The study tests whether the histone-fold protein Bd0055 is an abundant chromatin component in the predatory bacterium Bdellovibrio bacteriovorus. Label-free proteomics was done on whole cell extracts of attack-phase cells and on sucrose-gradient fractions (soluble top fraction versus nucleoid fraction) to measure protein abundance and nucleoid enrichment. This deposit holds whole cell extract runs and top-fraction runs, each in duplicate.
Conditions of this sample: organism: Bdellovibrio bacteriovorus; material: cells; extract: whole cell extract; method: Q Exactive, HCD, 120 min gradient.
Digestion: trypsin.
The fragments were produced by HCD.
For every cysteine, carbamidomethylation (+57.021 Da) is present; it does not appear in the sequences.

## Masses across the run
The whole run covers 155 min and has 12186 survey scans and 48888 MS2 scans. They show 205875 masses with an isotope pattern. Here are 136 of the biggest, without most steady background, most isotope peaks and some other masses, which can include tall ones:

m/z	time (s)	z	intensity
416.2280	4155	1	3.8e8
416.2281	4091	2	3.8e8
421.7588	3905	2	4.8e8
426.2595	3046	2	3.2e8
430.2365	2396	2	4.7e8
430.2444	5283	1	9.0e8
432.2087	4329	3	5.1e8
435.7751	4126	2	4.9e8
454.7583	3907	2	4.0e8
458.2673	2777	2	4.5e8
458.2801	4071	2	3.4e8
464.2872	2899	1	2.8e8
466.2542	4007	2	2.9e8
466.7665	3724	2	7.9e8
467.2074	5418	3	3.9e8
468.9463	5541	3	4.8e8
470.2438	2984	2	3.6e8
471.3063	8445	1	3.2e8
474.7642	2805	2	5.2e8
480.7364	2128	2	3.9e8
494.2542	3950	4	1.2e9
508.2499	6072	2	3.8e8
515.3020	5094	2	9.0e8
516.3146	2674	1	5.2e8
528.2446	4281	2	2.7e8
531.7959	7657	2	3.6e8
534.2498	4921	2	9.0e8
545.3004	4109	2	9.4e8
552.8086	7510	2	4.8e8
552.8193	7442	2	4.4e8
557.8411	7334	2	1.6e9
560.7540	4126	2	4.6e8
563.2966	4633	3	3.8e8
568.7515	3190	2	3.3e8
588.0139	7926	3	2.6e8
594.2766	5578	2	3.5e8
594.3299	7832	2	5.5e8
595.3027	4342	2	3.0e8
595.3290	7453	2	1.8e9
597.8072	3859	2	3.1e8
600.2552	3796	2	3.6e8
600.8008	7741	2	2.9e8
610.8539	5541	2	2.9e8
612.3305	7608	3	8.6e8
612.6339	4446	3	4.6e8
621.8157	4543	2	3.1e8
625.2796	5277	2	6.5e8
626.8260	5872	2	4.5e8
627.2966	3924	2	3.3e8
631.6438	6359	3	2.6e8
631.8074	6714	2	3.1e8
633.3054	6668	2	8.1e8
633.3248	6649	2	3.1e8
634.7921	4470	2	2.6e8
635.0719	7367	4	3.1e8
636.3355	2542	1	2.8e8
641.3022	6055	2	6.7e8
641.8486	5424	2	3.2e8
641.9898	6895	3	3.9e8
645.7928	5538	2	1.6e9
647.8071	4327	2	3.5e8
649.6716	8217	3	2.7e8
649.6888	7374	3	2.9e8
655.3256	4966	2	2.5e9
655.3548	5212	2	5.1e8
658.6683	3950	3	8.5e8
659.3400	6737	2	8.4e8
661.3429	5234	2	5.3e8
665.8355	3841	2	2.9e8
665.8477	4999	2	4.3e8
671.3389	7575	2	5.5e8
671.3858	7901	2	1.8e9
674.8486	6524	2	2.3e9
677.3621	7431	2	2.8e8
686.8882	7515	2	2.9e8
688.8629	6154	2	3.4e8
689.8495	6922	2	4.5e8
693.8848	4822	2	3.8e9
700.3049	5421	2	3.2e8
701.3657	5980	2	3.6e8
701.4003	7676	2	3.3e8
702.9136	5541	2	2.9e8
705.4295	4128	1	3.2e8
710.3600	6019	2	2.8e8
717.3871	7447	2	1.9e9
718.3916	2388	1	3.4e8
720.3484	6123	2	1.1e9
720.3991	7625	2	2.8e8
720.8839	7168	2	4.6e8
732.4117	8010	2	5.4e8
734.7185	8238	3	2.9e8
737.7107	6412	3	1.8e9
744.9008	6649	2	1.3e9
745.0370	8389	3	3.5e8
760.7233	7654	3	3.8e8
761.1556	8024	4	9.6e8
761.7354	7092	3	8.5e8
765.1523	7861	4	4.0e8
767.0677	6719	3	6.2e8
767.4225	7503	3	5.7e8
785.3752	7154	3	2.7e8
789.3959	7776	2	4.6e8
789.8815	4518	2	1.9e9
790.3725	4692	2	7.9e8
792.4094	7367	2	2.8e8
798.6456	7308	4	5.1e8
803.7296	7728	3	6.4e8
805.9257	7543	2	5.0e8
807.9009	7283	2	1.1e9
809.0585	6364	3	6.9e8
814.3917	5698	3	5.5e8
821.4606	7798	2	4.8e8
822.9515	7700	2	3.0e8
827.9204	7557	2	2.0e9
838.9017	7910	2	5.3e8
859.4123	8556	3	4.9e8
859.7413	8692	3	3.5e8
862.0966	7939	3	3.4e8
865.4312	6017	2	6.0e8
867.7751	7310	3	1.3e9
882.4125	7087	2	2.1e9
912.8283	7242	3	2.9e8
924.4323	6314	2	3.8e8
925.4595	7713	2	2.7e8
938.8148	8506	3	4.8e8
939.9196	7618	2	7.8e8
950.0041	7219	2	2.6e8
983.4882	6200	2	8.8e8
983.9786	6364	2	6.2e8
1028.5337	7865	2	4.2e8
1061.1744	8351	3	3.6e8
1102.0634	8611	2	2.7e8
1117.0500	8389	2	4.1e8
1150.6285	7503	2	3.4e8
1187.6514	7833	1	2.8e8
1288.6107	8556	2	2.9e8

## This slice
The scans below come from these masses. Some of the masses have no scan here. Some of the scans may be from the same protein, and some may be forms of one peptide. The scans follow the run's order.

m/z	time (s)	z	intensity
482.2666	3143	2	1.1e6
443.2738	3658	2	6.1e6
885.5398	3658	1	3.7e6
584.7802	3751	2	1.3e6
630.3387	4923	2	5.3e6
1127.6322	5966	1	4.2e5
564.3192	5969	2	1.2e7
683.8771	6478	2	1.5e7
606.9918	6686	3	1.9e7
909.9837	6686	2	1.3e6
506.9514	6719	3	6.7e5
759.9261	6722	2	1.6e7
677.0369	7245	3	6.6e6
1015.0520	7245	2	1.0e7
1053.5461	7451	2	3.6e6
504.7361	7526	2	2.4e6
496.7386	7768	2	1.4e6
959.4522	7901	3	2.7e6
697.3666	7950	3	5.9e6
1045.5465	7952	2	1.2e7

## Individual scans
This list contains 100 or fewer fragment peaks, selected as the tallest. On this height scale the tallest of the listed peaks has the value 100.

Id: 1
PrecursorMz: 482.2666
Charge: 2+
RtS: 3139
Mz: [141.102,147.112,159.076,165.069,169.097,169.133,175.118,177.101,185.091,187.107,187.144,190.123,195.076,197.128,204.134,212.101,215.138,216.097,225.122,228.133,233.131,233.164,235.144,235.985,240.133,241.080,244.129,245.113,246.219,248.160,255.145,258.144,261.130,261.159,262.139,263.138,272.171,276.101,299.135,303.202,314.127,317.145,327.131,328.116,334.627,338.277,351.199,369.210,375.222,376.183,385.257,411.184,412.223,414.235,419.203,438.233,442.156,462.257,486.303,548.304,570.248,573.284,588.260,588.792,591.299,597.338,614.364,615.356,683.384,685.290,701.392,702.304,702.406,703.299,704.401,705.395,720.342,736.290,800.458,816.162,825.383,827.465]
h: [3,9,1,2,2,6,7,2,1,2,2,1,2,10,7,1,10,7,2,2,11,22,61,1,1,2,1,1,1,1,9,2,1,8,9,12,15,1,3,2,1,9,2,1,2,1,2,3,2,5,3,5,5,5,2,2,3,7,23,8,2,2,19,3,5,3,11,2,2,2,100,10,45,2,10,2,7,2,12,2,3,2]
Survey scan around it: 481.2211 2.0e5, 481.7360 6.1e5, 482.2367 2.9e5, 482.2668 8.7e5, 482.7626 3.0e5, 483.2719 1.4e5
Possible peptides: {"YVSQTIPR": "99%"}
Source protein: Probable chemoreceptor glutamine deamidase CheD (cheD, Q6MJE9)
Explained peaks: [(175.118, "y1"), (272.171, "y2"), (385.257, "y3"), (486.303, "y4"), (614.364, "y5"), (701.392, "y6"), (351.199, "y6^2+"), (800.458, "y7"), (263.138, "b2"), (255.145, "y2-17"), (597.338, "y5-17"), (683.384, "y6-18"), (235.144, "a2"), (169.097, "int VS-18"), (187.107, "int VS"), (187.144, "int TI-28"), (197.128, "int TI-18"), (215.138, "int TI"), (216.097, "int SQ"), (299.135, "int SQT-18"), (317.145, "int SQT")]
Probable co-eluting peptide: ELEESIDK (2+, m/z 481.74): y1 147.112, y2 262.139, y3 375.222, y4 462.257, y5 591.299, y6 720.342

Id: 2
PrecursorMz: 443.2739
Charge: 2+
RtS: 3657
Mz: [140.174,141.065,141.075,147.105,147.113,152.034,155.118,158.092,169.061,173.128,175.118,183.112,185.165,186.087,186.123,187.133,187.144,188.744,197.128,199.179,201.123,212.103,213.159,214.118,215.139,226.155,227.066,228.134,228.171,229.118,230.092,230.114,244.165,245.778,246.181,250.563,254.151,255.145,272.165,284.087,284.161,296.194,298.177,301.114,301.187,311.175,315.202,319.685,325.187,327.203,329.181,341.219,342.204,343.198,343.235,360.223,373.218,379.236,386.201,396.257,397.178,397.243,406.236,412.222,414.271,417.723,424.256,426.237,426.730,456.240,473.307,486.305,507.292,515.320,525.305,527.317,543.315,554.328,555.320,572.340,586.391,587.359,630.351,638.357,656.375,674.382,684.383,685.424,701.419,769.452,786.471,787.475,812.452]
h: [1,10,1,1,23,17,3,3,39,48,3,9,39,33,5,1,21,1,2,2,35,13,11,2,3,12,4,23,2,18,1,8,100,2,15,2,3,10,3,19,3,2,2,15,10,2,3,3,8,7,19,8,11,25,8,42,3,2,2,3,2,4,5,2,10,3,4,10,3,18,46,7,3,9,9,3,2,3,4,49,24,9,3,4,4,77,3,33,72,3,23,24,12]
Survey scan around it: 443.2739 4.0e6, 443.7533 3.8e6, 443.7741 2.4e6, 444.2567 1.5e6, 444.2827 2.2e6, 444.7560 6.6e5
Possible peptides: {"VTIGTAVPK": "99%"}
Source protein: Cell shape-determining protein MreB (mreB, Q6MMA0)
Explained peaks: [(147.113, "y1"), (244.165, "y2"), (343.235, "y3"), (414.271, "y4"), (515.320, "y5"), (572.340, "y6"), (685.424, "y7"), (786.471, "y8"), (201.123, "b2"), (543.315, "b6"), (226.155, "y2-18"), (396.257, "y4-18"), (397.243, "y4-17"), (554.328, "y6-18"), (769.452, "y8-17"), (183.112, "b2-18"), (296.194, "b3-18"), (525.305, "b6-18"), (173.128, "a2"), (212.103, "int GTA-18"), (230.114, "int GTA"), (329.181, "int GTAV"), (343.198, "int IGTA")]
Probable co-eluting peptide: GQDIINVK (2+, m/z 443.75): b2 186.087, y2 246.181, b3 301.114, y3 360.223, y4 473.307, y5 586.391, y6 701.419

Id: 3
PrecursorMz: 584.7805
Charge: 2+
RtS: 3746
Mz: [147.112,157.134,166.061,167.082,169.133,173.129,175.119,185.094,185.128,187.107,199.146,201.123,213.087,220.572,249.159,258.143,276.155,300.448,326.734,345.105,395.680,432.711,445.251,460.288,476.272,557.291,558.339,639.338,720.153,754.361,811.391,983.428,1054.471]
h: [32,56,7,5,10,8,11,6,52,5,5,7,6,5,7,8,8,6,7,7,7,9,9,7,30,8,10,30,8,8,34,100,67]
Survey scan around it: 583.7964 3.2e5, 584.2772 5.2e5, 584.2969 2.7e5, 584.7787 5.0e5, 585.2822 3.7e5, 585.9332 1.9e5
Possible peptides: {"IAGDGDYSIEK selected as M+1": "99%"}
Source protein: Probable chemoreceptor glutamine deamidase CheD (cheD, Q6MJE9)
Explained peaks: [(147.112, "y1"), (276.155, "y2"), (476.272, "y4"), (639.338, "y5"), (754.361, "y6"), (811.391, "y7"), (983.428, "y9"), (1054.471, "y10"), (185.128, "b2"), (258.143, "y2-18"), (157.134, "a2"), (173.129, "int SI-28"), (201.123, "int SI"), (345.105, "int GDGD")]

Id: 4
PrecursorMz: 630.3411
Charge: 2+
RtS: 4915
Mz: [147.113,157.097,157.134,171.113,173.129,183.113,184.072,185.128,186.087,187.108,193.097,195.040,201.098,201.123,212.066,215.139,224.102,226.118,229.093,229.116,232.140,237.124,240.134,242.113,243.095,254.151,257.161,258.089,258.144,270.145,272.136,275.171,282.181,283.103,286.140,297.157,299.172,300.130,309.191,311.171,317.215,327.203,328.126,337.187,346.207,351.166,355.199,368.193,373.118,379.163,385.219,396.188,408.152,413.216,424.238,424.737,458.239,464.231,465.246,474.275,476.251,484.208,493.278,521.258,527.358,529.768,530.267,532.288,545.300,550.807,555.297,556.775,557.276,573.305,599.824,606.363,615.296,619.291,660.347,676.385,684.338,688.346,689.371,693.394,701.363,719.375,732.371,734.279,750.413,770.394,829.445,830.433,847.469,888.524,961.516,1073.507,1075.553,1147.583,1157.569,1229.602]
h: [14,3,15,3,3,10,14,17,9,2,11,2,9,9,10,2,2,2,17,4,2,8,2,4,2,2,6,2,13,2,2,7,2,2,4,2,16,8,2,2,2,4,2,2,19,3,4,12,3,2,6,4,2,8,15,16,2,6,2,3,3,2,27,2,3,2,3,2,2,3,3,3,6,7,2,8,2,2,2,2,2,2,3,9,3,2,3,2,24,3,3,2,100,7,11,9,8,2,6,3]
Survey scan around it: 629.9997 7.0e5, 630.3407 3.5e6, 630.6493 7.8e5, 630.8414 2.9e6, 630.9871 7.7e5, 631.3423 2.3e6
Possible peptides: {"LANNPGSIFAQK": "99%"}
Source protein: Cell shape-determining protein MreB (mreB, Q6MMA0)
Explained peaks: [(147.113, "y1"), (275.171, "y2"), (346.207, "y3"), (493.278, "y4"), (606.363, "y5"), (693.394, "y6"), (750.413, "y7"), (847.469, "y8"), (424.238, "y8^2+"), (961.516, "y9"), (1075.553, "y10"), (185.128, "b2"), (299.172, "b3"), (413.216, "b4"), (257.161, "y2-18"), (258.144, "y2-17"), (476.251, "y4-17"), (830.433, "y8-17"), (529.768, "y10-17^2+"), (396.188, "b4-17"), (157.134, "a2"), (385.219, "a4"), (173.129, "int SI-28"), (183.113, "int SI-18"), (186.087, "int AN"), (201.098, "int NN-28"), (201.123, "int SI"), (224.102, "int PGS-18"), (229.093, "int NN"), (242.113, "int PGS"), (300.130, "int ANN"), (355.199, "int PGSI"), (573.305, "int PGSIFA"), (424.737, "y8^2+ isotope"), (530.267, "y10-17^2+ isotope")]

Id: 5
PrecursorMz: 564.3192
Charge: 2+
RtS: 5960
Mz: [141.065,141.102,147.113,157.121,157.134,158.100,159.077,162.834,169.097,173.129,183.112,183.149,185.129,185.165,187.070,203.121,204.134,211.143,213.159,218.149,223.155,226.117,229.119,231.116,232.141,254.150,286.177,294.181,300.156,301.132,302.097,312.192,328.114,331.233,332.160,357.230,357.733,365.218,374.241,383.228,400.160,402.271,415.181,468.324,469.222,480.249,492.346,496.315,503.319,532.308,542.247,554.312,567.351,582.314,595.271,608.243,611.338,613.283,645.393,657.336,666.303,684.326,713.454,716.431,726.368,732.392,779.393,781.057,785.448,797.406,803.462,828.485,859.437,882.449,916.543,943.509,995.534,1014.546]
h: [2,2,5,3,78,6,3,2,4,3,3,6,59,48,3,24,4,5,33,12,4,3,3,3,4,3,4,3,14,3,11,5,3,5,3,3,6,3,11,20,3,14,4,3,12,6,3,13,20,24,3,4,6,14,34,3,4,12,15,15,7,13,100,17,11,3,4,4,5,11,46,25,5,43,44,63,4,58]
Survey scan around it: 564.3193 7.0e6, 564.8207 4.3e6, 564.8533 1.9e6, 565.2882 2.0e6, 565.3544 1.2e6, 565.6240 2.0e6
Possible peptides: {"IADDPLTAIAK": "99%"}
Source protein: Cell shape-determining protein MreB (mreB, Q6MMA0)
Explained peaks: [(147.113, "y1"), (218.149, "y2"), (331.233, "y3"), (402.271, "y4"), (503.319, "y5"), (713.454, "y7"), (357.230, "y7^2+"), (828.485, "y8"), (943.509, "y9"), (1014.546, "y10"), (185.129, "b2"), (300.156, "b3"), (415.181, "b4"), (726.368, "b7"), (797.406, "b8"), (779.393, "b8-18"), (157.134, "a2"), (159.077, "int AD-28"), (183.149, "int PL-28"), (187.070, "int AD"), (211.143, "int PL"), (286.177, "int LTA"), (294.181, "int PLT-18"), (302.097, "int ADD"), (312.192, "int PLT"), (328.114, "int DDP"), (383.228, "int PLTA"), (496.315, "int PLTAI"), (567.351, "int PLTAIA")]
Probable co-eluting peptide: VIISALGTGIGK (2+, m/z 564.85): y2 204.134, b2 213.159, y4 374.241, y6 532.308, y7 645.393, y8 716.431, y9 803.462, y10 916.543

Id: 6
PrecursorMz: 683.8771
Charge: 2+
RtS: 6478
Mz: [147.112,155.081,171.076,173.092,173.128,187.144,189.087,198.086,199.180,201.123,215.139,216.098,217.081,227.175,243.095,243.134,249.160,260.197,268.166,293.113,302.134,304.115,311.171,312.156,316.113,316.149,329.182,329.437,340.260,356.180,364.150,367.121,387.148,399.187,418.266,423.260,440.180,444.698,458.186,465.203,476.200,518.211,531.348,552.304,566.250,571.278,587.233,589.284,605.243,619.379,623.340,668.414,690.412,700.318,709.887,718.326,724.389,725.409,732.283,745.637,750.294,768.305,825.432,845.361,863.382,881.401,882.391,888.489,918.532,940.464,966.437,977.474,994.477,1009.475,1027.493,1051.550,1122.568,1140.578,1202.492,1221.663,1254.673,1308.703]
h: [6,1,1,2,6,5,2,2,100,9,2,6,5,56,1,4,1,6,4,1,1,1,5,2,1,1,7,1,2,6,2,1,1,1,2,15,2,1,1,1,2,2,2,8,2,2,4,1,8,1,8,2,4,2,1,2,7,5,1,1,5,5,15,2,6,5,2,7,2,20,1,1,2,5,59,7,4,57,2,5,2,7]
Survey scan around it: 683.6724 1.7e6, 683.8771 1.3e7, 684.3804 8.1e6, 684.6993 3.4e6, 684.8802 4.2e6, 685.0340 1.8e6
Possible peptides: {"LIISDTTAEYLK": "99%"}
Source protein: Cell shape-determining protein MreB (mreB, Q6MMA0)
Explained peaks: [(147.112, "y1"), (260.197, "y2"), (423.260, "y3"), (552.304, "y4"), (623.340, "y5"), (724.389, "y6"), (825.432, "y7"), (940.464, "y8"), (1027.493, "y9"), (1140.578, "y10"), (227.175, "b2"), (340.260, "b3"), (1009.475, "y9-18"), (1122.568, "y10-18"), (199.180, "a2"), (155.081, "int TA-18"), (173.092, "int TA"), (173.128, "int IS-28"), (189.087, "int DT-28"), (201.123, "int IS"), (217.081, "int DT"), (293.113, "int EY"), (302.134, "int TAE"), (304.115, "int SDT"), (316.149, "int ISD"), (364.150, "int AEY")]

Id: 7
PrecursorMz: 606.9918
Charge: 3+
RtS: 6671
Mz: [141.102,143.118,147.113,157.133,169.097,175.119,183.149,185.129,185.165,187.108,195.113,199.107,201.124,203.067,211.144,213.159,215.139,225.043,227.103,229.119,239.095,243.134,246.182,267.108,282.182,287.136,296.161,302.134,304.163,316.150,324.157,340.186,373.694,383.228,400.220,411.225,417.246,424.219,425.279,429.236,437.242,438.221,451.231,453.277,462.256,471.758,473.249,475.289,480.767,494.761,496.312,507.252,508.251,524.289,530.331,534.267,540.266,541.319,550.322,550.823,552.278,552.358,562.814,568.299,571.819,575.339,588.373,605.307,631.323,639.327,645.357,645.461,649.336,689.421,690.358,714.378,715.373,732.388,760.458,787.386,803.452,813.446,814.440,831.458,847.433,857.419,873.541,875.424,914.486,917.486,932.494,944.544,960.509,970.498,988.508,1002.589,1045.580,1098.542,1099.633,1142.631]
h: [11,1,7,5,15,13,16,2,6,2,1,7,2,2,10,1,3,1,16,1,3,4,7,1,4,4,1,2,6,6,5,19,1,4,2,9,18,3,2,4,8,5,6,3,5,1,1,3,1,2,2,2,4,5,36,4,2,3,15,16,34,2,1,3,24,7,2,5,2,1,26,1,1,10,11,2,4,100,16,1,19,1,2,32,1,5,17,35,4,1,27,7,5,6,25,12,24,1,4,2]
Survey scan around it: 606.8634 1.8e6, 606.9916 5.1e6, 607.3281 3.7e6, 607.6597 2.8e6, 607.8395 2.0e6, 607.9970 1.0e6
Possible peptides: {"ALEHTPPELVSDIIER": "99%"}
Source protein: Cell shape-determining protein MreB (mreB, Q6MMA0)
Explained peaks: [(175.119, "y1"), (304.163, "y2"), (417.246, "y3"), (530.331, "y4"), (645.357, "y5"), (732.388, "y6"), (831.458, "y7"), (944.544, "y8"), (185.129, "b2"), (451.231, "b4"), (552.278, "b5"), (649.336, "b6"), (373.694, "b7^2+"), (875.424, "b8"), (438.221, "b8^2+"), (988.508, "b9"), (494.761, "b9^2+"), (287.136, "y2-17"), (400.220, "y3-17"), (714.378, "y6-18"), (813.446, "y7-18"), (814.440, "y7-17"), (296.161, "b3-18"), (534.267, "b5-18"), (631.323, "b6-18"), (857.419, "b8-18"), (970.498, "b9-18"), (157.133, "a2"), (847.433, "a8"), (185.165, "int LV-28"), (187.108, "int VS"), (195.113, "int PP"), (199.107, "int TP"), (201.124, "int DI-28"), (203.067, "int SD"), (213.159, "int LV"), (215.139, "int LE-28"), (227.103, "int PE"), (229.119, "int DI"), (243.134, "int LE"), (267.108, "int EH"), (302.134, "int VSD"), (316.150, "int SDI"), (324.157, "int PPE"), (340.186, "int PEL"), (429.236, "int ELVS"), (437.242, "int PPEL")]
Probable co-eluting peptide: APLELDLSEVK (2+, m/z 607.34): y1 147.113, b2 169.097, y2 246.182, b3 282.182, b4 411.225, y4 462.256, y5 575.339, y7 803.452, y8 932.494, y9 1045.580, y10 1142.631

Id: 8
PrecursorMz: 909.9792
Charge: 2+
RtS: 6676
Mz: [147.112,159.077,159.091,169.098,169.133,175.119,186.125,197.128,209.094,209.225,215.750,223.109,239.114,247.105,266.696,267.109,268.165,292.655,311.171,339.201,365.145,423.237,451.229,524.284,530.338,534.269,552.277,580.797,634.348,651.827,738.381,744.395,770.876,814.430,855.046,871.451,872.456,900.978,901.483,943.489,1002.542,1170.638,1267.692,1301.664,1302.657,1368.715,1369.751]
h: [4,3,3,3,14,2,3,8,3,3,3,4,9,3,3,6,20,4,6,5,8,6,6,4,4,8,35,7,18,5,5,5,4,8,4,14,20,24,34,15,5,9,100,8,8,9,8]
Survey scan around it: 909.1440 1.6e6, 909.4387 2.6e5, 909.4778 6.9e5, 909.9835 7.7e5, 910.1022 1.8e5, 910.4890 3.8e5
The same neutral mass as scan 7, at another charge and at about the same time. The peaks in common include scan 7's b4, b5 and y1.
Possible peptides: {"ALEHTPPELVSDIIER": "90%"}
Source protein: Cell shape-determining protein MreB (mreB, Q6MMA0)
Explained peaks: [(175.119, "y1"), (1170.638, "y10"), (1267.692, "y11"), (634.348, "y11^2+"), (451.229, "b4"), (552.277, "b5"), (814.430, "y7-17"), (744.395, "y13-18^2+"), (534.269, "b5-18"), (423.237, "a4"), (524.284, "a5"), (900.978, "prec-18^2+"), (239.114, "int HT"), (267.109, "int EH"), (901.483, "prec-18^2+ isotope")]

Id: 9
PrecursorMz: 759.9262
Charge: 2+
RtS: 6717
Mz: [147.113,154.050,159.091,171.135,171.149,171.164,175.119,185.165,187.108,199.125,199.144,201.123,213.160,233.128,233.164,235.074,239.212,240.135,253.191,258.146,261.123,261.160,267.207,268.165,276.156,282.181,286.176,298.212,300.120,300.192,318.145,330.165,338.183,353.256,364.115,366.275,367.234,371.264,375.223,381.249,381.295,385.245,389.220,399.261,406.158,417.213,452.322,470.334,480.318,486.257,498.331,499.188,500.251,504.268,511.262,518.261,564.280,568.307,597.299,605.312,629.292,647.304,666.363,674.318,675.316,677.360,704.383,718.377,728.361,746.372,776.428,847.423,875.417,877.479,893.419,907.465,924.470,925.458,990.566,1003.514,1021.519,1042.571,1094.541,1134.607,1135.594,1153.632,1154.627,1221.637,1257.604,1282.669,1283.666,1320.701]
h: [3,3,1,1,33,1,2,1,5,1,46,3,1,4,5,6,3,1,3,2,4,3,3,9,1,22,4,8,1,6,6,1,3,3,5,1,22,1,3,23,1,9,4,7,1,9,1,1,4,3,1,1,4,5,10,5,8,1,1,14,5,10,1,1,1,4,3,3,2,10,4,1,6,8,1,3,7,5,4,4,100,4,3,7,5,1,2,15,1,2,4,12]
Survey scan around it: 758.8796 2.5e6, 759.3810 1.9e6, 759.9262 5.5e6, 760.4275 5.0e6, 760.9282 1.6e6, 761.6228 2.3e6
Possible peptides: {"VVVSLPYGVTEVEK": "99%"}
Source protein: Cell shape-determining protein MreB (mreB, Q6MMA0)
Explained peaks: [(147.113, "y1"), (276.156, "y2"), (375.223, "y3"), (504.268, "y4"), (605.312, "y5"), (704.383, "y6"), (924.470, "y8"), (1021.519, "y9"), (511.262, "y9^2+"), (1134.607, "y10"), (1221.637, "y11"), (1320.701, "y12"), (199.144, "b2"), (298.212, "b3"), (385.245, "b4"), (498.331, "b5"), (258.146, "y2-18"), (486.257, "y4-18"), (1003.514, "y9-18"), (367.234, "b4-18"), (480.318, "b5-18"), (171.149, "a2"), (470.334, "a5"), (187.108, "int VS"), (201.123, "int SL"), (233.128, "int PY-28"), (261.123, "int PY"), (268.165, "int VVS-18"), (282.181, "int VSL-18"), (286.176, "int VVS"), (300.192, "int VSL"), (318.145, "int PYG"), (330.165, "int VTE"), (399.261, "int VVSL"), (417.213, "int PYGV"), (518.261, "int PYGVT"), (647.304, "int PYGVTE")]

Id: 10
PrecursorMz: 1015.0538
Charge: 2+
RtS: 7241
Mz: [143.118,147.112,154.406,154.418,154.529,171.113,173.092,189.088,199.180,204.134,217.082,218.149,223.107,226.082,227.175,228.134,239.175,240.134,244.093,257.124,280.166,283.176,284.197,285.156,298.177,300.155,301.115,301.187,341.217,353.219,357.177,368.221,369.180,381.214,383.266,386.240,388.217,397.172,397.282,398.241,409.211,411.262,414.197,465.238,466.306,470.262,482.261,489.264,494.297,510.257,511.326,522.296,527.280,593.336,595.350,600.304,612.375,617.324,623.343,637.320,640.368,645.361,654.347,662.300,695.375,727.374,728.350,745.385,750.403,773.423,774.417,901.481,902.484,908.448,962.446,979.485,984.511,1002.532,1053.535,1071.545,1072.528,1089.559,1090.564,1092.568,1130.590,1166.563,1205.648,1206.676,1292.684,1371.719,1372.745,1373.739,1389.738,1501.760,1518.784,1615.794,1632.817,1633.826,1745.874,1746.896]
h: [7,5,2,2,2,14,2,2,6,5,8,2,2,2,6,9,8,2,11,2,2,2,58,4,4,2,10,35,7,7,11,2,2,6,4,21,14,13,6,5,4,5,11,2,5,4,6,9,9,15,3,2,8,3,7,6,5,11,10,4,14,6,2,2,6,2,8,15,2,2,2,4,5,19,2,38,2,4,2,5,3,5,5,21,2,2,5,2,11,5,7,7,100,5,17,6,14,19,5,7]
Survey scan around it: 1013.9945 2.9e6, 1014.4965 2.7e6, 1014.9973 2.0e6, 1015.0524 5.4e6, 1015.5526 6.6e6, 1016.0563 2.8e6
Possible peptides: {"GIILNEPSLIAYQQTSPGK": "99%"}
Source protein: Cell shape-determining protein MreB (mreB, Q6MMA0)
Explained peaks: [(147.112, "y1"), (204.134, "y2"), (301.187, "y3"), (388.217, "y4"), (489.264, "y5"), (617.324, "y6"), (745.385, "y7"), (908.448, "y8"), (979.485, "y9"), (1092.568, "y10"), (1205.648, "y11"), (1292.684, "y12"), (1389.738, "y13"), (695.375, "y13^2+"), (1518.784, "y14"), (1632.817, "y15"), (171.113, "b2"), (284.197, "b3"), (397.282, "b4"), (511.326, "b5"), (640.368, "b6"), (283.176, "y3-18"), (600.304, "y6-17"), (727.374, "y7-18"), (728.350, "y7-17"), (962.446, "y9-17"), (1371.719, "y13-18"), (1501.760, "y14-17"), (1615.794, "y15-17"), (494.297, "b5-17"), (623.343, "b6-17"), (143.118, "a2"), (612.375, "a6"), (189.088, "int TS"), (199.180, "int II-28"), (226.082, "int NE-18"), (227.175, "int II"), (228.134, "int LN"), (244.093, "int NE"), (257.124, "int QQ"), (280.166, "int PSL-18"), (298.177, "int PSL"), (341.217, "int ILN"), (357.177, "int LNE"), (411.262, "int PSLI"), (414.197, "int QTSP"), (470.262, "int ILNE"), (645.361, "int PSLIAY"), (1633.826, "y15 isotope")]

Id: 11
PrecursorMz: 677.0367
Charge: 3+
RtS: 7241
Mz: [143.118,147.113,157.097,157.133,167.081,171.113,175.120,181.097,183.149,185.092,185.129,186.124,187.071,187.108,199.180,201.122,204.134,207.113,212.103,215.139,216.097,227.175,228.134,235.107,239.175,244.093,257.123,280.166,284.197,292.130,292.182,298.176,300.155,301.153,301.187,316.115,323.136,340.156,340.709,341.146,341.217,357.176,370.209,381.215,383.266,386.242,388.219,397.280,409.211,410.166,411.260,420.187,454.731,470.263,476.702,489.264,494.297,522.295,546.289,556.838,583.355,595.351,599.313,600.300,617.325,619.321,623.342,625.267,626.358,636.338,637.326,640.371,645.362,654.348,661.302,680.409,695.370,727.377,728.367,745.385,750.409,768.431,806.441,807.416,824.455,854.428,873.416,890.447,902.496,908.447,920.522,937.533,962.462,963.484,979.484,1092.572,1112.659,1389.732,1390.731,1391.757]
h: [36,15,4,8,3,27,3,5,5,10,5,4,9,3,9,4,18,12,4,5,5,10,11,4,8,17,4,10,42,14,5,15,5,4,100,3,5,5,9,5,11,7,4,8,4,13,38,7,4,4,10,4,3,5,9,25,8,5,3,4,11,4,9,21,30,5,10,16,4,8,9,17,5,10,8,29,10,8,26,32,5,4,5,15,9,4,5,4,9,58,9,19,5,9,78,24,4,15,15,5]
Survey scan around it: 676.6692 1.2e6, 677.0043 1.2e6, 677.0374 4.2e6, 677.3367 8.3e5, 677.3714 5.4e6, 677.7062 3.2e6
Same neutral mass as scan 10, in a different charge state and at about the same time. Shared peaks include scan 10's y5, y6, y7, y8, y9, y10, y13 and y13^2+.
Possible peptides: {"GIILNEPSLIAYQQTSPGK": "99%"}
Source protein: Cell shape-determining protein MreB (mreB, Q6MMA0)
Explained peaks: [(147.113, "y1"), (204.134, "y2"), (301.187, "y3"), (388.219, "y4"), (489.264, "y5"), (617.325, "y6"), (745.385, "y7"), (908.447, "y8"), (454.731, "y8^2+"), (979.484, "y9"), (1092.572, "y10"), (1389.732, "y13"), (695.370, "y13^2+"), (171.113, "b2"), (284.197, "b3"), (397.280, "b4"), (640.371, "b6"), (824.455, "b8"), (937.533, "b9"), (186.124, "y2-18"), (187.108, "y2-17"), (370.209, "y4-18"), (599.313, "y6-18"), (600.300, "y6-17"), (300.155, "y6-18^2+"), (727.377, "y7-18"), (728.367, "y7-17"), (890.447, "y8-18"), (962.462, "y9-17"), (494.297, "b5-17"), (623.342, "b6-17"), (806.441, "b8-18"), (807.416, "b8-17"), (920.522, "b9-17"), (143.118, "a2"), (157.097, "int PS-28"), (157.133, "int IA-28"), (167.081, "int PS-18"), (185.092, "int PS"), (185.129, "int IA"), (199.180, "int II-28"), (201.122, "int SL"), (207.113, "int AY-28"), (216.097, "int NE-28"), (227.175, "int II"), (228.134, "int LN"), (235.107, "int AY"), (244.093, "int NE"), (257.123, "int QQ"), (280.166, "int PSL-18"), (292.130, "int YQ"), (298.176, "int PSL"), (323.136, "int NEP-18"), (341.146, "int NEP"), (341.217, "int ILN"), (357.176, "int LNE"), (411.260, "int PSLI"), (420.187, "int YQQ"), (470.263, "int ILNE"), (645.362, "int PSLIAY"), (1390.731, "y13 isotope")]

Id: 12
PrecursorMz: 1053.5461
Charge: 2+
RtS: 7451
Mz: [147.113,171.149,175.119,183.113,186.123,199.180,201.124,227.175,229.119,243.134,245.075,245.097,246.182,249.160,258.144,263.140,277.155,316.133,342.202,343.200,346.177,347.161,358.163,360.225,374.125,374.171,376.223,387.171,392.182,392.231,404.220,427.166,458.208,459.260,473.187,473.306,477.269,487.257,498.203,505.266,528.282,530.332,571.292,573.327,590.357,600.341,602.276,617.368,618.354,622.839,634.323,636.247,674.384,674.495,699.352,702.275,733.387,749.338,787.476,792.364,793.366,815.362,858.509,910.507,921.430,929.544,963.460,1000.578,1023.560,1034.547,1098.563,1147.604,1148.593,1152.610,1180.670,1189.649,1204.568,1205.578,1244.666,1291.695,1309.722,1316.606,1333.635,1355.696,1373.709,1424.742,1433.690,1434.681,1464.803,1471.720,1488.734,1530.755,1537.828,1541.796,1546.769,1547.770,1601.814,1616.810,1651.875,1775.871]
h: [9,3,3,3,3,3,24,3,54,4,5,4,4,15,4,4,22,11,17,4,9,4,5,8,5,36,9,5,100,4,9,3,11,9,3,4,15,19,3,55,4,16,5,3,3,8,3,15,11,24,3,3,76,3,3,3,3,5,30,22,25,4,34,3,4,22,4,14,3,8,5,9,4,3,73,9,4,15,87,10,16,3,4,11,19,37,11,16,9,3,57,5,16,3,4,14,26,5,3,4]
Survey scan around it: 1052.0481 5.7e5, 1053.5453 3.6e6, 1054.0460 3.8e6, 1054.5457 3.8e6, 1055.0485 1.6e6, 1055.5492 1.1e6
Possible peptides: {"EVYLIDEPM[Oxidation]AAAIGSGLNVK": "99%"}
Source protein: Cell shape-determining protein MreB (mreB, Q6MMA0)
Explained peaks: [(147.113, "y1"), (246.182, "y2"), (360.225, "y3"), (473.306, "y4"), (530.332, "y5"), (617.368, "y6"), (674.384, "y7"), (787.476, "y8"), (858.509, "y9"), (929.544, "y10"), (1000.578, "y11"), (1147.604, "y12"), (1244.666, "y13"), (622.839, "y13^2+"), (1373.709, "y14"), (1488.734, "y15"), (1601.814, "y16"), (229.119, "b2"), (392.182, "b3"), (505.266, "b4"), (618.354, "b5"), (733.387, "b6"), (343.200, "y3-17"), (1180.670, "y13-64"), (1355.696, "y14-18"), (1424.742, "y15-64"), (1537.828, "y16-64"), (374.171, "b3-18"), (487.257, "b4-18"), (600.341, "b5-18"), (1471.720, "b14-18"), (201.124, "a2"), (477.269, "a4"), (590.357, "a5"), (199.180, "int LI-28"), (227.175, "int LI"), (245.075, "int DE"), (245.097, "int PM[Oxidation]"), (249.160, "int YL-28"), (263.140, "int VY"), (277.155, "int YL"), (316.133, "int PM[Oxidation]A"), (342.202, "int LID"), (358.163, "int IDE"), (376.223, "int VYL"), (387.171, "int PM[Oxidation]AA"), (458.208, "int PM[Oxidation]AAA"), (571.292, "int PM[Oxidation]AAAI")]
Probable co-eluting peptide: GSLADILTQGNLQPNNEYR (2+, m/z 1052.03): y1 175.119, b3 258.144, y6 792.364, y10 1204.568, y13 1546.769

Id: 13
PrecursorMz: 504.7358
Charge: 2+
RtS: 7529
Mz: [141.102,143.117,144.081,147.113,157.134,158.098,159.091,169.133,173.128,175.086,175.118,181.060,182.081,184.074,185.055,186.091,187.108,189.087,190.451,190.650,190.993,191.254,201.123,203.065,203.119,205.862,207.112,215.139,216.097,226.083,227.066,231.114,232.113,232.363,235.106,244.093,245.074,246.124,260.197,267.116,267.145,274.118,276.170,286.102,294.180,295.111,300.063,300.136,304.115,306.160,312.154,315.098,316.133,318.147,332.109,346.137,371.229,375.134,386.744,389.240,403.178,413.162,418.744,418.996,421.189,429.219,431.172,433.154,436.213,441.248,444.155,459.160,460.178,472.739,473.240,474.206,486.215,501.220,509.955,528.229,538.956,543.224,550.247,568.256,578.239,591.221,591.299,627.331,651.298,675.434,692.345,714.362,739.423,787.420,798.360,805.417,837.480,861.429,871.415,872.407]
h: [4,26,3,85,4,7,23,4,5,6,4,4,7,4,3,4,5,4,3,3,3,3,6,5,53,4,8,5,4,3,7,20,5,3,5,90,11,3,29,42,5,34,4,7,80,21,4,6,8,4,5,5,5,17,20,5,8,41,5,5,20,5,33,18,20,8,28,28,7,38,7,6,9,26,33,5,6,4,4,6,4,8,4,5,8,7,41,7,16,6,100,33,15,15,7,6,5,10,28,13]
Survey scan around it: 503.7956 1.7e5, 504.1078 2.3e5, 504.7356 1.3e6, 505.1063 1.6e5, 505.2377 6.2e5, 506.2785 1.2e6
Possible peptides: {"M[Oxidation]FSWFFK": "99%"}
Source protein: Cell shape-determining protein MreB (mreB, Q6MMA0)
Explained peaks: [(147.113, "y1"), (294.180, "y2"), (441.248, "y3"), (627.331, "y4"), (714.362, "y5"), (861.429, "y6"), (295.111, "b2"), (276.170, "y2-18"), (231.114, "b2-64"), (318.147, "b3-64"), (798.360, "b6-64"), (267.116, "a2"), (472.739, "prec-64^2+"), (403.178, "int FSW-18"), (421.189, "int FSW"), (568.256, "int FSWF"), (159.091, "Imm-W")]
Probable co-eluting peptide: DQMVSFLTSDEIK (3+, m/z 504.91): b2 244.093, y2 260.197, b3 375.134, y3 389.240, y5 591.299, y6 692.345

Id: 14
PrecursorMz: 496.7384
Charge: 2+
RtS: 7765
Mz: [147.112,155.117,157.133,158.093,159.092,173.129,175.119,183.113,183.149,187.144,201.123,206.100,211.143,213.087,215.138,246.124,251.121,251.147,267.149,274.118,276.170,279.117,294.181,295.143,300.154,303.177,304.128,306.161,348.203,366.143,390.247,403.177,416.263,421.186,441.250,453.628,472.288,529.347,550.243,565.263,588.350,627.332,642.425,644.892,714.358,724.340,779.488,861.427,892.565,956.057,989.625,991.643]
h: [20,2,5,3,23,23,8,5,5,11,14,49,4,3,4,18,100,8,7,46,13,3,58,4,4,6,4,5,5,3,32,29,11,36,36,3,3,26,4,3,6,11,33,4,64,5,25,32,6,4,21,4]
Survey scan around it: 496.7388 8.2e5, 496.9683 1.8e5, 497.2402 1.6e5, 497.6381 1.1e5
Against scan 13, the neutral mass is about 15.99 Da lighter. The peaks in common include that scan's y1, y2, y3, y4, y5 and y6. Shifted by that mass: scan 13's b2 to 279.117.
Possible peptides: {"MFSWFFK": "99%"}
Source protein: Cell shape-determining protein MreB (mreB, Q6MMA0)
Explained peaks: [(147.112, "y1"), (294.181, "y2"), (441.250, "y3"), (627.332, "y4"), (714.358, "y5"), (861.427, "y6"), (279.117, "b2"), (366.143, "b3"), (276.170, "y2-18"), (251.121, "a2"), (246.124, "int SW-28"), (267.149, "int FF-28"), (274.118, "int SW"), (295.143, "int FF"), (403.177, "int FSW-18"), (421.186, "int FSW"), (159.092, "Imm-W")]

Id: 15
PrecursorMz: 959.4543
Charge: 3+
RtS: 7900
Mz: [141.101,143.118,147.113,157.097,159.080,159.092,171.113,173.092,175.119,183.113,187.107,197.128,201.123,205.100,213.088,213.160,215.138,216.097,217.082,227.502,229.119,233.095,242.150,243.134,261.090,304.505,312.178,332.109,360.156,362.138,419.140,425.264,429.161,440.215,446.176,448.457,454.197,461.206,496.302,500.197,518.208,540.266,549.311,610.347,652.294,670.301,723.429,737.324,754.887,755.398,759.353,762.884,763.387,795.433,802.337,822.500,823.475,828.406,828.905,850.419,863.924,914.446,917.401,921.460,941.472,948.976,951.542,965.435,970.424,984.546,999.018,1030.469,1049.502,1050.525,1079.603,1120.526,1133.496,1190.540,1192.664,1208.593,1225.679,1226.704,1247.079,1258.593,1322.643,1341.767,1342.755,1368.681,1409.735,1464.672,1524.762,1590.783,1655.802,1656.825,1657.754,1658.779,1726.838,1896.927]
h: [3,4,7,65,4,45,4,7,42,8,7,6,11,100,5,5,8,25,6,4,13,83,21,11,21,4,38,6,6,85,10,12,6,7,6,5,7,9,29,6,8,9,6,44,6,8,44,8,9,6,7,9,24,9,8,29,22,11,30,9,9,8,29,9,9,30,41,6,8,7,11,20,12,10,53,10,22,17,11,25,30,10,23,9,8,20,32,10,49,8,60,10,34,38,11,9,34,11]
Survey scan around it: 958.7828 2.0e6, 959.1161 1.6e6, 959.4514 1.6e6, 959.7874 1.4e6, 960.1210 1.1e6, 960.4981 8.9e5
Possible peptides: {"TMEVSSEDVGLAMN[Deamidated]GCIQEVINAIHR selected as M+2": "90%"}
Source protein: Cell shape-determining protein MreB (mreB, Q6MMA0)
Explained peaks: [(175.119, "y1"), (312.178, "y2"), (425.264, "y3"), (496.302, "y4"), (610.347, "y5"), (723.429, "y6"), (822.500, "y7"), (951.542, "y8"), (1079.603, "y9"), (1192.664, "y10"), (1409.735, "y12"), (1524.762, "y13"), (762.884, "y13^2+"), (1655.802, "y14"), (828.406, "y14^2+"), (1726.838, "y15"), (863.924, "y15^2+"), (1896.927, "y17"), (948.976, "y17^2+"), (233.095, "b2"), (362.138, "b3"), (461.206, "b4"), (205.100, "a2"), (143.118, "int GL-28"), (157.097, "int VG"), (171.113, "int GL"), (187.107, "int VS"), (201.123, "int EV-28"), (213.160, "int VI"), (217.082, "int SE"), (229.119, "int EV"), (242.150, "int IQ"), (261.090, "int ME"), (332.109, "int SED"), (419.140, "int SSED"), (763.387, "y13^2+ isotope"), (828.905, "y14^2+ isotope")]

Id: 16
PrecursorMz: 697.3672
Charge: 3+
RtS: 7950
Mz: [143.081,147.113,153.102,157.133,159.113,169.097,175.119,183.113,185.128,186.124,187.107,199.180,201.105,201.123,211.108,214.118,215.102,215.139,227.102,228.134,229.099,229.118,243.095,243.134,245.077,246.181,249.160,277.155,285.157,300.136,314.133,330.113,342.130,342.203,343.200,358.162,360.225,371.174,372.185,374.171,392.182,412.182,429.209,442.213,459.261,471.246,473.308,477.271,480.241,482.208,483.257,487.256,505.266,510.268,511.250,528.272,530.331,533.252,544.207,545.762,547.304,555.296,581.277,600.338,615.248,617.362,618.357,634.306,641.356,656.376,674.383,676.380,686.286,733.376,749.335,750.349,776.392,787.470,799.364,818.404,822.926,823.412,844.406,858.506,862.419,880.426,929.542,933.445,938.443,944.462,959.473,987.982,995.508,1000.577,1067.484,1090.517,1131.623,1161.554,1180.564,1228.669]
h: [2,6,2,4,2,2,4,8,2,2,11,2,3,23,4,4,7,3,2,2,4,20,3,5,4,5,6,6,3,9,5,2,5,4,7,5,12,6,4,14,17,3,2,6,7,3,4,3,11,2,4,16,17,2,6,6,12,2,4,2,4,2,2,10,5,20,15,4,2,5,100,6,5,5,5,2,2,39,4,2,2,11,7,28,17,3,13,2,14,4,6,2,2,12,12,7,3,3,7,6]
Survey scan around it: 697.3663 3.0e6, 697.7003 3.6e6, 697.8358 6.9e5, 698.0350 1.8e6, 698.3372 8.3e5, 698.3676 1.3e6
Relative to scan 12, this peptide measures about 16.00 Da lighter. Shared peaks include that scan's y4, y5, y6, y7, y8, y9, y10 and y11. Moved by the same mass: scan 12's y12 to 1131.623, y13 to 1228.669.
Possible peptides: {"EVYLIDEPMAAAIGSGLNVK": "99%"}
Source protein: Cell shape-determining protein MreB (mreB, Q6MMA0)
Explained peaks: [(147.113, "y1"), (246.181, "y2"), (360.225, "y3"), (473.308, "y4"), (530.331, "y5"), (617.362, "y6"), (674.383, "y7"), (787.470, "y8"), (858.506, "y9"), (929.542, "y10"), (1000.577, "y11"), (1131.623, "y12"), (1228.669, "y13"), (229.118, "b2"), (392.182, "b3"), (505.266, "b4"), (733.376, "b6"), (862.419, "b7"), (959.473, "b8"), (1090.517, "b9"), (1161.554, "b10"), (343.200, "y3-17"), (656.376, "y7-18"), (211.108, "b2-18"), (374.171, "b3-18"), (487.256, "b4-18"), (600.338, "b5-18"), (844.406, "b7-18"), (201.123, "a2"), (477.271, "a4"), (143.081, "int AA"), (157.133, "int AI-28"), (185.128, "int AI"), (186.124, "int NV-28"), (201.105, "int PM-28"), (214.118, "int NV"), (227.102, "int EP"), (228.134, "int LN"), (229.099, "int PM"), (245.077, "int DE"), (249.160, "int YL-28"), (277.155, "int YL"), (285.157, "int GLN"), (300.136, "int PMA"), (342.130, "int DEP"), (342.203, "int LID"), (358.162, "int IDE"), (371.174, "int PMAA"), (372.185, "int SGLN"), (442.213, "int PMAAA"), (471.246, "int LIDE"), (555.296, "int PMAAAI")]
Probable co-eluting peptide: DVLEDFEIQMR (2+, m/z 697.84): y1 175.119, b2 215.102, y4 547.304, y6 823.412, y7 938.443, y8 1067.484, y9 1180.564

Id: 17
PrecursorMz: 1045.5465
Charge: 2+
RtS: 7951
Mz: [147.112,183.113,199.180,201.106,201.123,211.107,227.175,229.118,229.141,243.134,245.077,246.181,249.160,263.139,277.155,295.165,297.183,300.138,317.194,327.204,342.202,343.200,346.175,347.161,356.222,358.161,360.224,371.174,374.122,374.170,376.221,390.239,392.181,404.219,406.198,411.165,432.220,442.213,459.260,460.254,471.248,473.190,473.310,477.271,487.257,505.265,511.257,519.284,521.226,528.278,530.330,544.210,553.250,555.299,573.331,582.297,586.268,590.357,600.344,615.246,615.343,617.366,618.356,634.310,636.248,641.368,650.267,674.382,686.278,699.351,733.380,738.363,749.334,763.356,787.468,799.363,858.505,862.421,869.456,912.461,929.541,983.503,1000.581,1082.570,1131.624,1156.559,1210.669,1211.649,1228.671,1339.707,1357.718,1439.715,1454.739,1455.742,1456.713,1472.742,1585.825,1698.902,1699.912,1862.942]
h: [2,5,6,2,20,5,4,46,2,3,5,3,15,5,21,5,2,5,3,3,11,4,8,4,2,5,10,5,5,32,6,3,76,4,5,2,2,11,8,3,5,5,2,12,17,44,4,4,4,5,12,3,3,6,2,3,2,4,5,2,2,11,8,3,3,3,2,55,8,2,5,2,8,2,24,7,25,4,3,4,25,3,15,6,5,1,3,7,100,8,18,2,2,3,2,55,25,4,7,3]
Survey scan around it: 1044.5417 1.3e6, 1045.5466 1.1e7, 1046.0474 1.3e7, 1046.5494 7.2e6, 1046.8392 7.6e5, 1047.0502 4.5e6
Same neutral mass as scan 16, at another charge and at about the same time. Shared peaks include scan 16's y6, y7, y8, y9, y10, y11, y12 and y13.
Possible peptides: {"EVYLIDEPMAAAIGSGLNVK": "99%"}
Source protein: Cell shape-determining protein MreB (mreB, Q6MMA0)
Explained peaks: [(147.112, "y1"), (246.181, "y2"), (360.224, "y3"), (473.310, "y4"), (530.330, "y5"), (617.366, "y6"), (674.382, "y7"), (787.468, "y8"), (858.505, "y9"), (929.541, "y10"), (1000.581, "y11"), (1131.624, "y12"), (1228.671, "y13"), (1357.718, "y14"), (1472.742, "y15"), (1585.825, "y16"), (1698.902, "y17"), (229.118, "b2"), (392.181, "b3"), (505.265, "b4"), (618.356, "b5"), (733.380, "b6"), (862.421, "b7"), (343.200, "y3-17"), (1210.669, "y13-18"), (1211.649, "y13-17"), (1339.707, "y14-18"), (1454.739, "y15-18"), (211.107, "b2-18"), (374.170, "b3-18"), (487.257, "b4-18"), (600.344, "b5-18"), (201.123, "a2"), (477.271, "a4"), (590.357, "a5"), (199.180, "int LI-28"), (227.175, "int LI"), (245.077, "int DE"), (249.160, "int YL-28"), (263.139, "int VY"), (277.155, "int YL"), (300.138, "int PMA"), (327.204, "int LNV"), (342.202, "int LID"), (358.161, "int IDE"), (371.174, "int PMAA"), (376.221, "int VYL"), (390.239, "int YLI"), (442.213, "int PMAAA"), (471.248, "int LIDE"), (555.299, "int PMAAAI"), (1699.912, "y17 isotope")]

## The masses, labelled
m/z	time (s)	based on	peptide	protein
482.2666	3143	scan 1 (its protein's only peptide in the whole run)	YVSQTIPR	cheD (rests on one peptide)
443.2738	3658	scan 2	VTIGTAVPK	mreB
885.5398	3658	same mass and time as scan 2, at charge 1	VTIGTAVPK	mreB
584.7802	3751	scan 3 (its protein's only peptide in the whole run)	IAGDGDYSIEK selected as M+1	cheD (rests on one peptide)
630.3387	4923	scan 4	LANNPGSIFAQK	mreB
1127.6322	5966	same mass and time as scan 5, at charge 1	IADDPLTAIAK	mreB
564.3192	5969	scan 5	IADDPLTAIAK	mreB
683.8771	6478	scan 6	LIISDTTAEYLK	mreB
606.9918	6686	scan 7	ALEHTPPELVSDIIER	mreB
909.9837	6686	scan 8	ALEHTPPELVSDIIER	mreB
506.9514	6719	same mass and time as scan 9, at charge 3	VVVSLPYGVTEVEK	mreB
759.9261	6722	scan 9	VVVSLPYGVTEVEK	mreB
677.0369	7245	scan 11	GIILNEPSLIAYQQTSPGK	mreB
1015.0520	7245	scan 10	GIILNEPSLIAYQQTSPGK	mreB
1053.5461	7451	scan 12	EVYLIDEPM[Oxidation]AAAIGSGLNVK	mreB
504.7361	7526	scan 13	M[Oxidation]FSWFFK	mreB
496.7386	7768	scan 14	MFSWFFK	mreB
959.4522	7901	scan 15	TMEVSSEDVGLAMN[Deamidated]GCIQEVINAIHR selected as M+2	mreB
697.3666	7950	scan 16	EVYLIDEPMAAAIGSGLNVK	mreB
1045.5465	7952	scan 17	EVYLIDEPMAAAIGSGLNVK	mreB

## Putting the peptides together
- Scans 1 and 3: 2 peptides of Probable chemoreceptor glutamine deamidase CheD (cheD, Q6MJE9). These scans cover residues 63-70 and 141-151 of its 156 residues.
- Scans 2, 4, 5, 6, 7, 8, 9, 10, 11, 12, 13, 14, 15, 16 and 17: 10 peptides of Cell shape-determining protein MreB (mreB, Q6MMA0). These scans cover residues 1-7, 33-51, 65-76, 111-124, 138-157, 209-229, 249-290 and 318-328 of its 347 residues.